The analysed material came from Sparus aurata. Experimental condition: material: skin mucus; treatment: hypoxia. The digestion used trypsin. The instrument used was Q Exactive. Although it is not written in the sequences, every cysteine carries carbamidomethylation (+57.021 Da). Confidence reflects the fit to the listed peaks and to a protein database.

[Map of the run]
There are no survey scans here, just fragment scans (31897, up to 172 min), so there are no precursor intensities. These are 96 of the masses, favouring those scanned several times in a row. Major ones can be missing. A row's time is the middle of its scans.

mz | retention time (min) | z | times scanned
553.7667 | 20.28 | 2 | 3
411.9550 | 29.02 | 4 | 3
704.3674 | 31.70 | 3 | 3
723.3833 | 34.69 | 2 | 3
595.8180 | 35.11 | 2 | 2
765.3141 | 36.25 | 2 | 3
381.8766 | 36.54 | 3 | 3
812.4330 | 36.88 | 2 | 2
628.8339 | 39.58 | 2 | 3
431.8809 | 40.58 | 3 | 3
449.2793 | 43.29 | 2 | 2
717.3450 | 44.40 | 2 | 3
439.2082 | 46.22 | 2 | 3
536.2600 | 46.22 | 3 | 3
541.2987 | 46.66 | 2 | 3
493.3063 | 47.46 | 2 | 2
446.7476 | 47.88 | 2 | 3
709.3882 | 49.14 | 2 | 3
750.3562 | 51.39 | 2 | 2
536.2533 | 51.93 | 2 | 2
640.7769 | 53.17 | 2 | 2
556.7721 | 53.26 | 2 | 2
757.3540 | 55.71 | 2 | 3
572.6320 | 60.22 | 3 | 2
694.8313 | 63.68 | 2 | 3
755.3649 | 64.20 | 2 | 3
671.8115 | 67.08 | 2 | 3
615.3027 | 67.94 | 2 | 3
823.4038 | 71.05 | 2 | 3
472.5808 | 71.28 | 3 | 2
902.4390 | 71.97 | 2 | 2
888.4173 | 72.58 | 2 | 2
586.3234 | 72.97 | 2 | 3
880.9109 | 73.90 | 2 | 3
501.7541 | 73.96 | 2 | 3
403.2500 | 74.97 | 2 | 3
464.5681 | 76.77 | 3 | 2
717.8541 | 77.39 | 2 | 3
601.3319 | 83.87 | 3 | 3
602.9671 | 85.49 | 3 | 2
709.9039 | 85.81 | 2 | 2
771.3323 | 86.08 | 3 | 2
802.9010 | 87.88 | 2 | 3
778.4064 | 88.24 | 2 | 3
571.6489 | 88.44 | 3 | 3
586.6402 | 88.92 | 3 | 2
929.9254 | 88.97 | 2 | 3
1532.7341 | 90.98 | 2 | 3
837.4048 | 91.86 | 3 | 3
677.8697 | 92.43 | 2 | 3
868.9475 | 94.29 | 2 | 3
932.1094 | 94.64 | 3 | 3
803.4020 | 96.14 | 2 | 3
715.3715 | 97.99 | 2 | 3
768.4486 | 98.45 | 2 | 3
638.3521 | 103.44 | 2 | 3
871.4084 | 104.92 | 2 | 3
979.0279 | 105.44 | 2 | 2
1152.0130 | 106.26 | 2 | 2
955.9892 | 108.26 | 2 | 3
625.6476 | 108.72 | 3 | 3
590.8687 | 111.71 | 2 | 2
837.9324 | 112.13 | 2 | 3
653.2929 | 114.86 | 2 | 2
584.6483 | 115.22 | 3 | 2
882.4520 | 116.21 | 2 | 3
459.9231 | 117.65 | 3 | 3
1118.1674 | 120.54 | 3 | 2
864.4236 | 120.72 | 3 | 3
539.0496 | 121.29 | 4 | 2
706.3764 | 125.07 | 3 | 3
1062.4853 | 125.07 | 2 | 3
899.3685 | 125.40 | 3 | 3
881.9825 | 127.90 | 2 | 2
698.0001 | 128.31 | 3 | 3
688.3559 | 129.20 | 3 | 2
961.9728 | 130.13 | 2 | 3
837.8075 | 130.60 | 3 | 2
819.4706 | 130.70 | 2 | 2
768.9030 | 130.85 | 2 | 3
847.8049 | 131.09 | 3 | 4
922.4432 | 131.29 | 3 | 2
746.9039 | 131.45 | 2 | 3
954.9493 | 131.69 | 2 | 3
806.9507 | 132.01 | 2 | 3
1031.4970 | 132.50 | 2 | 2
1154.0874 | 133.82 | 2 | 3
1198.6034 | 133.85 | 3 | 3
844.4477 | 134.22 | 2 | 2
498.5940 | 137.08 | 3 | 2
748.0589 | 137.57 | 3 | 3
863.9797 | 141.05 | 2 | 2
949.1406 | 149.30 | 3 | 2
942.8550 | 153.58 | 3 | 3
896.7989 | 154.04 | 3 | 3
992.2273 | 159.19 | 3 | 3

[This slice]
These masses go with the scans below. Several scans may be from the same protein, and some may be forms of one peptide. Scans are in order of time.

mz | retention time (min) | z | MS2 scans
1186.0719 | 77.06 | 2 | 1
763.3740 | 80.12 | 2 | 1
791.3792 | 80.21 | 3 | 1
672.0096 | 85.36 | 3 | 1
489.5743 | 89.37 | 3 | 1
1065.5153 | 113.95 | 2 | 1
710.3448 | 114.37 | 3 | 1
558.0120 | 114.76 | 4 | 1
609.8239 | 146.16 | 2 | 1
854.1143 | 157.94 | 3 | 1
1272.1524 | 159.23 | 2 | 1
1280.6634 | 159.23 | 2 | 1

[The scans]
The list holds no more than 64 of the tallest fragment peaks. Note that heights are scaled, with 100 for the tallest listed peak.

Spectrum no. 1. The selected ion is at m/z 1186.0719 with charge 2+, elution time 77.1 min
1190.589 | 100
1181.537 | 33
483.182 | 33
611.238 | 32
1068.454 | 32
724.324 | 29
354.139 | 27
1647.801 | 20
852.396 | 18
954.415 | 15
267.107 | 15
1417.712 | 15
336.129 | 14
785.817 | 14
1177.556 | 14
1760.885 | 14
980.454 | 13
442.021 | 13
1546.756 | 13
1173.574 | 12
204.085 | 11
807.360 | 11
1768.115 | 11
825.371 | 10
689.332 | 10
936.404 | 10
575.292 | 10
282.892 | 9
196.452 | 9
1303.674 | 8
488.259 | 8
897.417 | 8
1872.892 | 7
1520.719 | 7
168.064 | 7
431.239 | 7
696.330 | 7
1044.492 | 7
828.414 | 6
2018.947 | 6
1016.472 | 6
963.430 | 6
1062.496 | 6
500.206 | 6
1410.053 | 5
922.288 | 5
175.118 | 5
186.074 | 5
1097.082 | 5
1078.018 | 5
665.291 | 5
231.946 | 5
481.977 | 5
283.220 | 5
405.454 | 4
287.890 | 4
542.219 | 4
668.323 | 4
Labelled peaks: [(267.107, "int. EH"), (336.129, "b3-H2O"), (354.139, "b3"), (431.239, "y3"), (483.182, "b4"), (488.259, "y4"), (575.292, "y5"), (611.238, "b5"), (689.332, "y6"), (696.330, "a6"), (724.324, "b6"), (807.360, "b7-H2O"), (825.371, "b7"), (852.396, "y7"), (936.404, "b8-H2O"), (954.415, "b8"), (963.430, "y8-NH3"), (980.454, "y8"), (1068.454, "b9"), (1078.018, "y18 2+"), (1173.574, "y10-NH3"), (1177.556, "p-NH3 2+"), (1181.537, "b10"), (1190.589, "y10"), (1303.674, "y11"), (1417.712, "y12"), (1546.756, "y13"), (1647.801, "y14"), (1760.885, "y15")]
Candidates:
  SEHEQLTENIPIQYNSGHFK (0.99)
Protein: glutamine--fructose-6-phosphate transaminase (isomerizing) (GFPT2, A0A671WFI5)

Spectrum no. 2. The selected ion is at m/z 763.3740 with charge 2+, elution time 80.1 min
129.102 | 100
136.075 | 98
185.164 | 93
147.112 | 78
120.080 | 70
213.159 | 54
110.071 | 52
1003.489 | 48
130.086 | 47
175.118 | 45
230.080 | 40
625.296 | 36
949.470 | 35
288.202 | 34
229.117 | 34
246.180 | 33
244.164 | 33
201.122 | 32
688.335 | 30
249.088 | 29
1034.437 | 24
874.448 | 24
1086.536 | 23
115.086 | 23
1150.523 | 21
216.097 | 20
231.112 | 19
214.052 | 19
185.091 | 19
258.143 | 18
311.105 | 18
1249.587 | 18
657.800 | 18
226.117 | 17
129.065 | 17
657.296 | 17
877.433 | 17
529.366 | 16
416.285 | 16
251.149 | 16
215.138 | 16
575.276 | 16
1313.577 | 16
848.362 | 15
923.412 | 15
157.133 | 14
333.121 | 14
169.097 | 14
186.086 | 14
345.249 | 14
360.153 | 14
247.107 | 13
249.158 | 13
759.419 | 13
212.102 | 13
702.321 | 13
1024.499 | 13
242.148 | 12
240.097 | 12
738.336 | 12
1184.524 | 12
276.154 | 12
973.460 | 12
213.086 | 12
Labelled peaks: [(129.102, "y1-H2O"), (130.086, "y1-NH3"), (136.075, "imm(Y)"), (147.112, "y1"), (185.164, "a2"), (213.159, "b2"), (246.180, "y2"), (345.249, "y3"), (416.285, "y4"), (529.366, "y5"), (625.296, "y11-CH4SO 2+"), (657.296, "y11 2+"), (657.800, "y11 2+ isotope"), (759.419, "y7"), (874.448, "y8"), (1003.489, "y9"), (1150.523, "y10"), (1249.587, "y11-CH4SO"), (1313.577, "y11")]
Candidates:
  VLYM[Oxidation]EDDDIAVVK (0.99)
Protein: glutamine--fructose-6-phosphate transaminase (isomerizing) (GFPT2, A0A671WFI5)

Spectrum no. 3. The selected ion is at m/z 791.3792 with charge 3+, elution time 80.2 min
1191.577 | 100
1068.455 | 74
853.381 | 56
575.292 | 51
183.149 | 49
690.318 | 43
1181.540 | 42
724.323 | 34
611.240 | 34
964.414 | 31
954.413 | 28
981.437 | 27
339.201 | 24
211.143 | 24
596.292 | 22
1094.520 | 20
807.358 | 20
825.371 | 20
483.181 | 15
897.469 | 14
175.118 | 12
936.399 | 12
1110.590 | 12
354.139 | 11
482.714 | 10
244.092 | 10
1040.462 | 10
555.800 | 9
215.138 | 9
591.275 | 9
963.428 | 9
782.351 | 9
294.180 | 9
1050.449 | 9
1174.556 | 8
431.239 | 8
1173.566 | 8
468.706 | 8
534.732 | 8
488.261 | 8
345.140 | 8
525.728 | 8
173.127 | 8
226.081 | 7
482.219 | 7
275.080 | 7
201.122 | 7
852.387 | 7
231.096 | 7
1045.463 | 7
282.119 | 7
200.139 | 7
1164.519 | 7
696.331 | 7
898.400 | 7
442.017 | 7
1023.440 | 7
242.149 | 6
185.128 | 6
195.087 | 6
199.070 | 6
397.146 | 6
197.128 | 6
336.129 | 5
Against scan 1, this peptide measures about 0.99 Da heavier. Recurring here: scan 1's b6, b7, b8, b9, b10, y3, y4 and y5. Shifted by that mass: that scan's y6 to 690.318, y7 to 853.381, y8 to 981.437, y10 to 1191.577.
Labelled peaks: [(183.149, "int. IP-CO"), (195.087, "int. GH"), (197.128, "int. LT-H2O"), (199.070, "b2-H2O"), (211.143, "int. IP"), (215.138, "int. LT"), (226.081, "int. EN-H2O"), (231.096, "int. TE"), (242.149, "int. QL"), (244.092, "int. EN"), (282.119, "int. SGH"), (294.180, "y2"), (336.129, "b3-H2O"), (339.201, "int. PIQ"), (345.140, "int. TEN"), (354.139, "b3"), (397.146, "int. N[Deamidated]SGH"), (431.239, "y3"), (468.706, "b8-H2O 2+"), (482.219, "y8-H2O 2+"), (482.714, "y8-NH3 2+"), (483.181, "b4"), (488.261, "y4"), (525.728, "b9-H2O 2+"), (534.732, "b9 2+"), (575.292, "y5"), (591.275, "b10 2+"), (596.292, "y10 2+"), (611.240, "b5"), (690.318, "y6"), (696.331, "a6"), (724.323, "b6"), (807.358, "b7-H2O"), (825.371, "b7"), (853.381, "y7"), (936.399, "b8-H2O"), (954.413, "b8"), (963.428, "y8-H2O"), (964.414, "y8-NH3"), (981.437, "y8"), (1040.462, "a9"), (1050.449, "b9-H2O"), (1068.455, "b9"), (1094.520, "y9"), (1164.519, "b10-NH3"), (1173.566, "y10-H2O"), (1174.556, "y10-NH3"), (1181.540, "b10"), (1191.577, "y10")]
Candidates:
  SEHEQLTENIPIQYN[Deamidated]SGHFK (0.99)
Protein: glutamine--fructose-6-phosphate transaminase (isomerizing) (GFPT2, A0A671WFI5)

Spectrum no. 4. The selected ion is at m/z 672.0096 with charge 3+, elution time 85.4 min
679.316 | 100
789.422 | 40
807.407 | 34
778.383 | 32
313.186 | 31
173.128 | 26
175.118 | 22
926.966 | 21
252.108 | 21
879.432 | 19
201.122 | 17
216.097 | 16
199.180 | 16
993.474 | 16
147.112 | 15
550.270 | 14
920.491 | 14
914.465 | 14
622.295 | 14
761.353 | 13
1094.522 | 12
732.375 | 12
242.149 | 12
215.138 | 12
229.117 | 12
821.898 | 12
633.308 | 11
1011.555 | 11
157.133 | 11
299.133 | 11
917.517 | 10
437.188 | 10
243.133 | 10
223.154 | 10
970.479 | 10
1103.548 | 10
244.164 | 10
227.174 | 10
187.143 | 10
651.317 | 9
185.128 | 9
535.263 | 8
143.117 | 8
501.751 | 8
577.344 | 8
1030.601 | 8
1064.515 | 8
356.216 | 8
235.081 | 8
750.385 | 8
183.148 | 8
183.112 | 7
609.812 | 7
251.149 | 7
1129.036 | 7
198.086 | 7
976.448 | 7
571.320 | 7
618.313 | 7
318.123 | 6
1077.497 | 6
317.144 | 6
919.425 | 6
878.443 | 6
Labelled peaks: [(157.133, "int. AL-CO"), (173.128, "int. TV-CO"), (175.118, "y1"), (183.112, "int. TV-H2O"), (185.128, "int. AL"), (187.143, "int. LT-CO"), (198.086, "int. TN-H2O"), (201.122, "int. TV"), (215.138, "int. LT"), (216.097, "int. TN"), (235.081, "b2-NH3"), (252.108, "b2"), (299.133, "int. TNT-H2O"), (317.144, "int. TNT"), (318.123, "y2-NH3"), (437.188, "b4"), (535.263, "y4"), (550.270, "b5"), (609.812, "b12-H2O 2+"), (622.295, "y5"), (633.308, "b6-H2O"), (651.317, "b6"), (679.316, "y6"), (732.375, "b7-H2O"), (750.385, "b7"), (761.353, "y7-NH3"), (778.383, "y7"), (789.422, "y15 2+"), (807.407, "b8"), (879.432, "y8"), (920.491, "b9"), (976.448, "y9-NH3"), (993.474, "y9"), (1077.497, "y10-NH3"), (1094.522, "y10")]
Candidates:
  NHNALTVGITNTVGSSICR (0.99)
Protein: glutamine--fructose-6-phosphate transaminase (isomerizing) (GFPT2, A0A671WFI5)

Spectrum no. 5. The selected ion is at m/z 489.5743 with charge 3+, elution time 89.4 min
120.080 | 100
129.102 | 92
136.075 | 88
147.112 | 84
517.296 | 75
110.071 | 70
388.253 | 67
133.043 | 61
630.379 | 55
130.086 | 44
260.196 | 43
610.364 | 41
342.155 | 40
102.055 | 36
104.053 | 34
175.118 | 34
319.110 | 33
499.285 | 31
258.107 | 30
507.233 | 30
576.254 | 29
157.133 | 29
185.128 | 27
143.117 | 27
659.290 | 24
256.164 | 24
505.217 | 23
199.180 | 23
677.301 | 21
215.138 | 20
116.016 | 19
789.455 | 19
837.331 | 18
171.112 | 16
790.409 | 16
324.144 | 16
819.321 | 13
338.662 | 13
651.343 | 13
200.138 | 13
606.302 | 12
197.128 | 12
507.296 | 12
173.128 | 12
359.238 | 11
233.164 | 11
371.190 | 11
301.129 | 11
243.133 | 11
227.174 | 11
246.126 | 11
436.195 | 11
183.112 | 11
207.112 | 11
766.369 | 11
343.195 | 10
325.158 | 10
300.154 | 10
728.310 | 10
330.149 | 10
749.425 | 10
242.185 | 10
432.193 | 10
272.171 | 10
Labelled peaks: [(102.055, "imm(E)"), (110.071, "imm(H)"), (120.080, "imm(F)"), (129.102, "y1-H2O"), (130.086, "y1-NH3"), (133.043, "imm(C(cam))"), (136.075, "imm(Y)"), (147.112, "y1"), (157.133, "int. AL-CO"), (185.128, "int. AL"), (215.138, "int. LE-CO"), (242.185, "y2-H2O"), (243.133, "int. LE"), (258.107, "int. EGA"), (260.196, "y2"), (300.154, "int. LEG"), (301.129, "int. HY"), (324.144, "b3-H2O"), (330.149, "b6-H2O 2+"), (342.155, "b3"), (371.190, "int. LEGA"), (388.253, "y4"), (499.285, "y5-H2O"), (505.217, "b4"), (517.296, "y5"), (576.254, "b5"), (630.379, "y6"), (659.290, "b6-H2O"), (677.301, "b6"), (790.409, "y7"), (819.321, "b7-H2O"), (837.331, "b7")]
Candidates:
  GFHYATCLEGALK (0.99)
Protein: glutamine--fructose-6-phosphate transaminase (isomerizing) (GFPT2, A0A671WFI5)

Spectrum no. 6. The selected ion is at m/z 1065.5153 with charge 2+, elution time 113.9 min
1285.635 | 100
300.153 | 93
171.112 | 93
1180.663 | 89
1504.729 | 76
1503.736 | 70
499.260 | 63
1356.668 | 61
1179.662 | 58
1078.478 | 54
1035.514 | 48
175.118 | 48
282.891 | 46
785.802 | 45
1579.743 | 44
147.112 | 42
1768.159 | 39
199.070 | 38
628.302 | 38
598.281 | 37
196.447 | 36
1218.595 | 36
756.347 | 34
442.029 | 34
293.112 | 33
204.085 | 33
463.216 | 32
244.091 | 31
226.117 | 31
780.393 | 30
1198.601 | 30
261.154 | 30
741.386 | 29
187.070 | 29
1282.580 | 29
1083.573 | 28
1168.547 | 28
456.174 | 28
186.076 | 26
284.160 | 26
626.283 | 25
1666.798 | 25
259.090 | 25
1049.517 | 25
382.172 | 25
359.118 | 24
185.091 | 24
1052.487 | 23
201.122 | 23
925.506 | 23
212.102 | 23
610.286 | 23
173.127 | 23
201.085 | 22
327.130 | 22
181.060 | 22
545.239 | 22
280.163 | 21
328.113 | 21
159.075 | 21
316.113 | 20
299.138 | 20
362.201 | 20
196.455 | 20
Labelled peaks: [(147.112, "y1"), (171.112, "b2"), (261.154, "y2"), (300.153, "b3"), (362.201, "y3"), (382.172, "int. YFA"), (456.174, "int. EYY"), (463.216, "b4"), (499.260, "y4"), (545.239, "int. YYFA"), (598.281, "a5"), (610.286, "y5-H2O"), (626.283, "b5"), (628.302, "y5"), (741.386, "y6"), (925.506, "y8"), (1083.573, "y10"), (1198.601, "y11"), (1285.635, "y12"), (1356.668, "y13"), (1503.736, "y14"), (1504.729, "y14 isotope"), (1666.798, "y15")]
Candidates:
  AVEYYFASDASAIIEHTNK isolated at M+1 (0.99)
Protein: glutamine--fructose-6-phosphate transaminase (isomerizing) (GFPT2, A0A671WFI5)

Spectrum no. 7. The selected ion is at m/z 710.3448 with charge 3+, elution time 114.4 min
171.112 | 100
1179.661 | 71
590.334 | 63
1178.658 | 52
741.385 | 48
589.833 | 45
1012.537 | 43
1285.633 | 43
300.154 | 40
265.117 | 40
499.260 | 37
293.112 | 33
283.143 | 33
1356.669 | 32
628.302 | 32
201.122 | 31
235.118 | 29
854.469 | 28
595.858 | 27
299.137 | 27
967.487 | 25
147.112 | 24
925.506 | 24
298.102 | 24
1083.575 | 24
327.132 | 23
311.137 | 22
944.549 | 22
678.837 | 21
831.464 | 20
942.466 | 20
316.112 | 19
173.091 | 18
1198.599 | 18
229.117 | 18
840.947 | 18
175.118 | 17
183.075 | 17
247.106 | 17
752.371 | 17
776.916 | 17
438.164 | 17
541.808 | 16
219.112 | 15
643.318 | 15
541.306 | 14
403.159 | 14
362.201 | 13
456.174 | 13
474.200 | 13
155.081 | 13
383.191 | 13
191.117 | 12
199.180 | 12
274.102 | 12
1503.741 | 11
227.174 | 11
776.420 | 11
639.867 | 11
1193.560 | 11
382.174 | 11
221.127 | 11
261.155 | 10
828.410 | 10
Labelled peaks: [(147.112, "y1"), (171.112, "b2"), (173.091, "y3-NH3 2+"), (261.155, "y2"), (274.102, "int. ASD"), (300.154, "b3"), (362.201, "y3"), (382.174, "int. YFA"), (438.164, "int. EYY-H2O"), (456.174, "int. EYY"), (474.200, "int. YYF"), (499.260, "y4"), (628.302, "y5"), (643.318, "y12 2+"), (678.837, "y13 2+"), (741.385, "y6"), (752.371, "y14 2+"), (854.469, "y7"), (925.506, "y8"), (1012.537, "y9"), (1083.575, "y10"), (1198.599, "y11"), (1285.633, "y12"), (1356.669, "y13"), (1503.741, "y14")]
Candidates:
  AVEYYFASDASAIIEHTNK (0.99)
Protein: glutamine--fructose-6-phosphate transaminase (isomerizing) (GFPT2, A0A671WFI5)
Probable co-eluting peptide: EADLQQYVPHLQSNTILR [z=3] - y1 175.118, b3 316.112, y7 831.464, y8 944.549, y10 1178.658

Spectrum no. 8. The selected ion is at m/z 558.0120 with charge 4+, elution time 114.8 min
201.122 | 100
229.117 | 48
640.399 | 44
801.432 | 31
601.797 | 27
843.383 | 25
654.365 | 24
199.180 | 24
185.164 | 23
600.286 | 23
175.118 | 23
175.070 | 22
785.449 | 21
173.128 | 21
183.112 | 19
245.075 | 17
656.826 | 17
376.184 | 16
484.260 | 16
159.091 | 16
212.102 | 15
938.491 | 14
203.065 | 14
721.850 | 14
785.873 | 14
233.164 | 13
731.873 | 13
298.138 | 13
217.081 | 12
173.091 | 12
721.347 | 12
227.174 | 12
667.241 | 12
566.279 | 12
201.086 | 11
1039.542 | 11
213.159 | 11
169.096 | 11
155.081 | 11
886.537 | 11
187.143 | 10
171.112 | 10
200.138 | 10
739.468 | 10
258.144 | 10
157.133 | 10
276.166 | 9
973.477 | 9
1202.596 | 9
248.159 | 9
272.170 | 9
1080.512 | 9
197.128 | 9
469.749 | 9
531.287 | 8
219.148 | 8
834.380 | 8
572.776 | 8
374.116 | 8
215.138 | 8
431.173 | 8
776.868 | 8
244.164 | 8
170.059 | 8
Labelled peaks: [(175.070, "a2"), (175.118, "y1"), (203.065, "b2"), (276.166, "y2"), (298.138, "b3-H2O"), (374.116, "int. DEE"), (431.173, "b4"), (469.749, "y8 2+"), (484.260, "y4"), (600.286, "y10 2+"), (654.365, "y6"), (656.826, "y11 2+"), (721.347, "y12 2+"), (721.850, "y12 2+ isotope"), (776.868, "y13-H2O 2+"), (785.873, "y13 2+"), (801.432, "y7"), (834.380, "y14-H2O 2+"), (843.383, "y14 2+"), (938.491, "y8"), (1039.542, "y9")]
Candidates:
  DSLDLDEELCTHFGIAHTR (0.99)
Protein: glutamine--fructose-6-phosphate transaminase (isomerizing) (GFPT2, A0A671WFI5)

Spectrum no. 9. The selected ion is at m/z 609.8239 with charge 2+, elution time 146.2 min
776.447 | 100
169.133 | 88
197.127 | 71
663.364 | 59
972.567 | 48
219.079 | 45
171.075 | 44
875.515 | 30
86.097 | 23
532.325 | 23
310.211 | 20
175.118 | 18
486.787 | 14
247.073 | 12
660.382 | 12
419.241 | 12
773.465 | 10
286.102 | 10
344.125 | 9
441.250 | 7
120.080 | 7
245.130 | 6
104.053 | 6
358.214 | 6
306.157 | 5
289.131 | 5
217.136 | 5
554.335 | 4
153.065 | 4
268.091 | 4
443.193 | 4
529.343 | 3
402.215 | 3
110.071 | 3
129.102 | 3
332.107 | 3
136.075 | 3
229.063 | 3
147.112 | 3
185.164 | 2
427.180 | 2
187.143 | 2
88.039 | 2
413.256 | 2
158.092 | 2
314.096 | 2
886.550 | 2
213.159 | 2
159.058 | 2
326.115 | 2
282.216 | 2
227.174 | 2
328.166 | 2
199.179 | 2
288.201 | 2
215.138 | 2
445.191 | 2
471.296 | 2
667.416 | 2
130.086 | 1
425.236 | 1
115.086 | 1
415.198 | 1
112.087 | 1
Labelled peaks: [(86.097, "imm(L/I)"), (88.039, "a1"), (104.053, "imm(M)"), (112.087, "imm(R-NH3)"), (158.092, "y1-NH3"), (169.133, "int. PV-CO"), (175.118, "y1"), (185.164, "int. VI-CO"), (197.127, "int. PV"), (199.179, "int. II-CO"), (213.159, "int. VI"), (217.136, "int. IM-CO"), (219.079, "a2"), (227.174, "int. II"), (229.063, "b2-H2O"), (245.130, "int. IM"), (247.073, "b2"), (289.131, "y2-NH3"), (306.157, "y2"), (310.211, "int. PVI"), (326.115, "b3-H2O"), (328.166, "int. MPV"), (344.125, "b3"), (358.214, "int. IMI"), (402.215, "y3-NH3"), (415.198, "a4"), (419.241, "y3"), (441.250, "int. MPVI"), (443.193, "b4"), (471.296, "int. IMII"), (486.787, "y8 2+"), (532.325, "y4"), (554.335, "int. PVIMI"), (663.364, "y5"), (667.416, "int. PVIMII"), (776.447, "y6"), (875.515, "y7"), (972.567, "y8")]
Candidates:
  DMPVIMIIMR (0.99)
Protein: glutamine--fructose-6-phosphate transaminase (isomerizing) (GFPT2, A0A671WFI5)

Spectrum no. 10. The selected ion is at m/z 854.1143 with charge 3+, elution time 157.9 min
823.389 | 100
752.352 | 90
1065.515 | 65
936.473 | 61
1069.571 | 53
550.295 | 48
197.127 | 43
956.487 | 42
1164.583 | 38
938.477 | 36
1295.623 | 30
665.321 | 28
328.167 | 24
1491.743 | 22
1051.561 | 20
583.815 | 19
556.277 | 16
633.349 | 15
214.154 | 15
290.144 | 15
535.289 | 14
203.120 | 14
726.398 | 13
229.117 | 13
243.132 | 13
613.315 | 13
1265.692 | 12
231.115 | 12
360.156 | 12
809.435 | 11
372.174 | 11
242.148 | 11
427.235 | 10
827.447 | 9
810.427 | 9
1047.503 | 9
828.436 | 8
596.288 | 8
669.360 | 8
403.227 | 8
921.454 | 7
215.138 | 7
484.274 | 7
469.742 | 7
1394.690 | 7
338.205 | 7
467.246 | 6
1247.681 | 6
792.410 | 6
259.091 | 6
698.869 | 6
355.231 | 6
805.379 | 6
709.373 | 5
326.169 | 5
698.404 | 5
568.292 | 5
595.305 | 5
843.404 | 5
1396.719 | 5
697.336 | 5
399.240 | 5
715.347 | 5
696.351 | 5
Labelled peaks: [(197.127, "int. PV"), (203.120, "int. VM-CO"), (214.154, "a2"), (215.138, "int. LT"), (229.117, "int. VE"), (231.115, "int. VM"), (242.148, "b2"), (243.132, "int. LE"), (259.091, "int. EE"), (290.144, "y2"), (328.167, "int. PVM"), (338.205, "b3-NH3"), (355.231, "b3"), (360.156, "int. MVE"), (372.174, "int. LEE"), (403.227, "y3"), (427.235, "int. PVMV"), (467.246, "b4-NH3"), (484.274, "b4"), (550.295, "y4"), (556.277, "int. PVMVE"), (595.305, "b5-H2O"), (596.288, "b5-NH3"), (613.315, "b5"), (665.321, "y5"), (669.360, "int. PVMVEL"), (698.404, "a6"), (709.373, "b6-NH3"), (726.398, "b6"), (752.352, "y6"), (805.379, "y7-H2O"), (809.435, "b7-H2O"), (810.427, "b7-NH3"), (823.389, "y7"), (827.447, "b7"), (936.473, "y8"), (938.477, "b8-H2O"), (956.487, "b8"), (1047.503, "y9-H2O"), (1051.561, "b9-H2O"), (1065.515, "y9"), (1069.571, "b9"), (1164.583, "y10"), (1247.681, "b11-H2O"), (1265.692, "b11"), (1295.623, "y11"), (1394.690, "y12"), (1396.719, "b12"), (1491.743, "y13")]
Candidates:
  QILEELTELPVMVELASDFLDR (0.99)
Protein: glutamine--fructose-6-phosphate transaminase (isomerizing) (GFPT2, A0A671WFI5)

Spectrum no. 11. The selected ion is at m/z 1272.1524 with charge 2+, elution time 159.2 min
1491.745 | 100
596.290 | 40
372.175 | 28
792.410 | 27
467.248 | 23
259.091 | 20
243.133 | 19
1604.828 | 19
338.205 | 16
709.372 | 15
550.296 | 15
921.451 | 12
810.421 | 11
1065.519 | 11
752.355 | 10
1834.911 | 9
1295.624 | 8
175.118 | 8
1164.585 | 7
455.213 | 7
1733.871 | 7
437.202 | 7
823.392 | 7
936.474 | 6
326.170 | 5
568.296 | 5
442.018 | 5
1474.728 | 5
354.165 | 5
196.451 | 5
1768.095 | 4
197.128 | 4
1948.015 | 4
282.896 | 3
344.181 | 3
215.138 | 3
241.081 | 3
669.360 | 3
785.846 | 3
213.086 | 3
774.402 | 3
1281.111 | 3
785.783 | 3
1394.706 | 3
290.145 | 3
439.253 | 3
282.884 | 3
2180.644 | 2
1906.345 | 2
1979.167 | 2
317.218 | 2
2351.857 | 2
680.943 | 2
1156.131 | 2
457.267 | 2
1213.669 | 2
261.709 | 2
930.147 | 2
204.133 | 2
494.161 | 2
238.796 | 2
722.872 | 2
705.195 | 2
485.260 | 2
Against scan 10, this peptide measures about 17.03 Da lighter. Recurring here: that scan's y4, y6, y7, y8, y9, y10, y11 and y13. Moved by the same mass: that scan's b3 to 338.205, b4 to 467.248, b5 to 596.290, b6 to 709.372, b7 to 810.421.
Labelled peaks: [(175.118, "y1"), (197.128, "a2"), (215.138, "int. LT"), (241.081, "int. EE-H2O"), (243.133, "int. LE"), (259.091, "int. EE"), (290.145, "y2"), (326.170, "int. ELT-H2O"), (338.205, "b3"), (344.181, "int. ELT"), (354.165, "int. LEE-H2O"), (372.175, "int. LEE"), (439.253, "a4"), (457.267, "int. LTEL"), (467.248, "b4"), (485.260, "int. ILEE"), (550.296, "y4"), (568.296, "a5"), (596.290, "b5"), (669.360, "int. PVMVEL"), (709.372, "b6"), (752.355, "y6"), (792.410, "b7-H2O"), (810.421, "b7"), (823.392, "y7"), (921.451, "b8-H2O"), (936.474, "y8"), (1065.519, "y9"), (1164.585, "y10"), (1295.624, "y11"), (1474.728, "y13-NH3"), (1491.745, "y13"), (1604.828, "y14"), (1733.871, "y15"), (1834.911, "y16"), (1948.015, "y17")]
Candidates:
  [Gln->pyro-Glu]-QILEELTELPVMVELASDFLDR (0.99)
Protein: glutamine--fructose-6-phosphate transaminase (isomerizing) (GFPT2, A0A671WFI5)

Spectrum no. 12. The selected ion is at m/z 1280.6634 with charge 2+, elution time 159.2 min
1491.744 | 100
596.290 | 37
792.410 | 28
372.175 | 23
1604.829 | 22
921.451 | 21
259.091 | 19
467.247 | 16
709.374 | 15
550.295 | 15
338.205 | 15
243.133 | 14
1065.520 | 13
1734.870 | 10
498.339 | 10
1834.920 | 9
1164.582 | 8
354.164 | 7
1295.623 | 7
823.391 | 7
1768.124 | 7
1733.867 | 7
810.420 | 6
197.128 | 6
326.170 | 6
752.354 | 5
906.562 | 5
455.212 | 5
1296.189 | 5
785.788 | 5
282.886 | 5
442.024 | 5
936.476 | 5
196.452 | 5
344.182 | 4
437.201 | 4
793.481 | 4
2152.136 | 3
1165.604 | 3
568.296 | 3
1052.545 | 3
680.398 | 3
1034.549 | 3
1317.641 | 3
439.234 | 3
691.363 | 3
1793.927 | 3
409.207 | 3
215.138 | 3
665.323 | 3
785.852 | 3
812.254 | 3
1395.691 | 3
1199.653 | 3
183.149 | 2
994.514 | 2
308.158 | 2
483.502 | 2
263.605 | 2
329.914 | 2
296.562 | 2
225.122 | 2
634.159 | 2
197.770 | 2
The same neutral mass as scan 10, in a different charge state. The peaks in common include that scan's y5, y6, y7, y8, y9, y10, y11 and y13.
Labelled peaks: [(197.128, "int. PV"), (215.138, "int. LT"), (225.122, "b2-NH3"), (243.133, "int. LE"), (259.091, "int. EE"), (326.170, "int. ELT-H2O"), (338.205, "b3-NH3"), (344.182, "int. ELT"), (354.164, "int. LEE-H2O"), (372.175, "int. LEE"), (467.247, "b4-NH3"), (550.295, "y4"), (596.290, "b5-NH3"), (665.323, "y5"), (709.374, "b6-NH3"), (752.354, "y6"), (810.420, "b7-NH3"), (823.391, "y7"), (936.476, "y8"), (1052.545, "b9-NH3"), (1065.520, "y9"), (1164.582, "y10"), (1295.623, "y11"), (1491.744, "y13"), (1604.829, "y14"), (1733.867, "y15"), (1734.870, "y15 isotope"), (1834.920, "y16")]
Candidates:
  QILEELTELPVMVELASDFLDR (0.99)
Protein: glutamine--fructose-6-phosphate transaminase (isomerizing) (GFPT2, A0A671WFI5)

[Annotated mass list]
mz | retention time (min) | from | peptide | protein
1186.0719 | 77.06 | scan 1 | SEHEQLTENIPIQYNSGHFK | GFPT2
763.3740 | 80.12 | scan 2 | VLYM[Oxidation]EDDDIAVVK | GFPT2
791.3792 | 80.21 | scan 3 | SEHEQLTENIPIQYN[Deamidated]SGHFK | GFPT2
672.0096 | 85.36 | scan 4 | NHNALTVGITNTVGSSICR | GFPT2
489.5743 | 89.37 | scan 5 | GFHYATCLEGALK | GFPT2
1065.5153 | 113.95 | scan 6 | AVEYYFASDASAIIEHTNK isolated at M+1 | GFPT2
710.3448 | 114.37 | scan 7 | AVEYYFASDASAIIEHTNK | GFPT2
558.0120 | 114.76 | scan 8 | DSLDLDEELCTHFGIAHTR | GFPT2
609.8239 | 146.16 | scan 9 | DMPVIMIIMR | GFPT2
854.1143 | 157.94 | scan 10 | QILEELTELPVMVELASDFLDR | GFPT2
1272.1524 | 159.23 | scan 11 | [Gln->pyro-Glu]-QILEELTELPVMVELASDFLDR | GFPT2
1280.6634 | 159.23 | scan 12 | QILEELTELPVMVELASDFLDR | GFPT2

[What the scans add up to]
- Scans 1, 2, 3, 4, 5, 6, 7, 8, 9, 10, 11 and 12: 8 peptides of glutamine--fructose-6-phosphate transaminase (isomerizing) (GFPT2, A0A671WFI5). These scans cover residues 77-95, 213-232, 258-289, 390-411, 442-460, 550-562 and 590-599 of its 685 residues.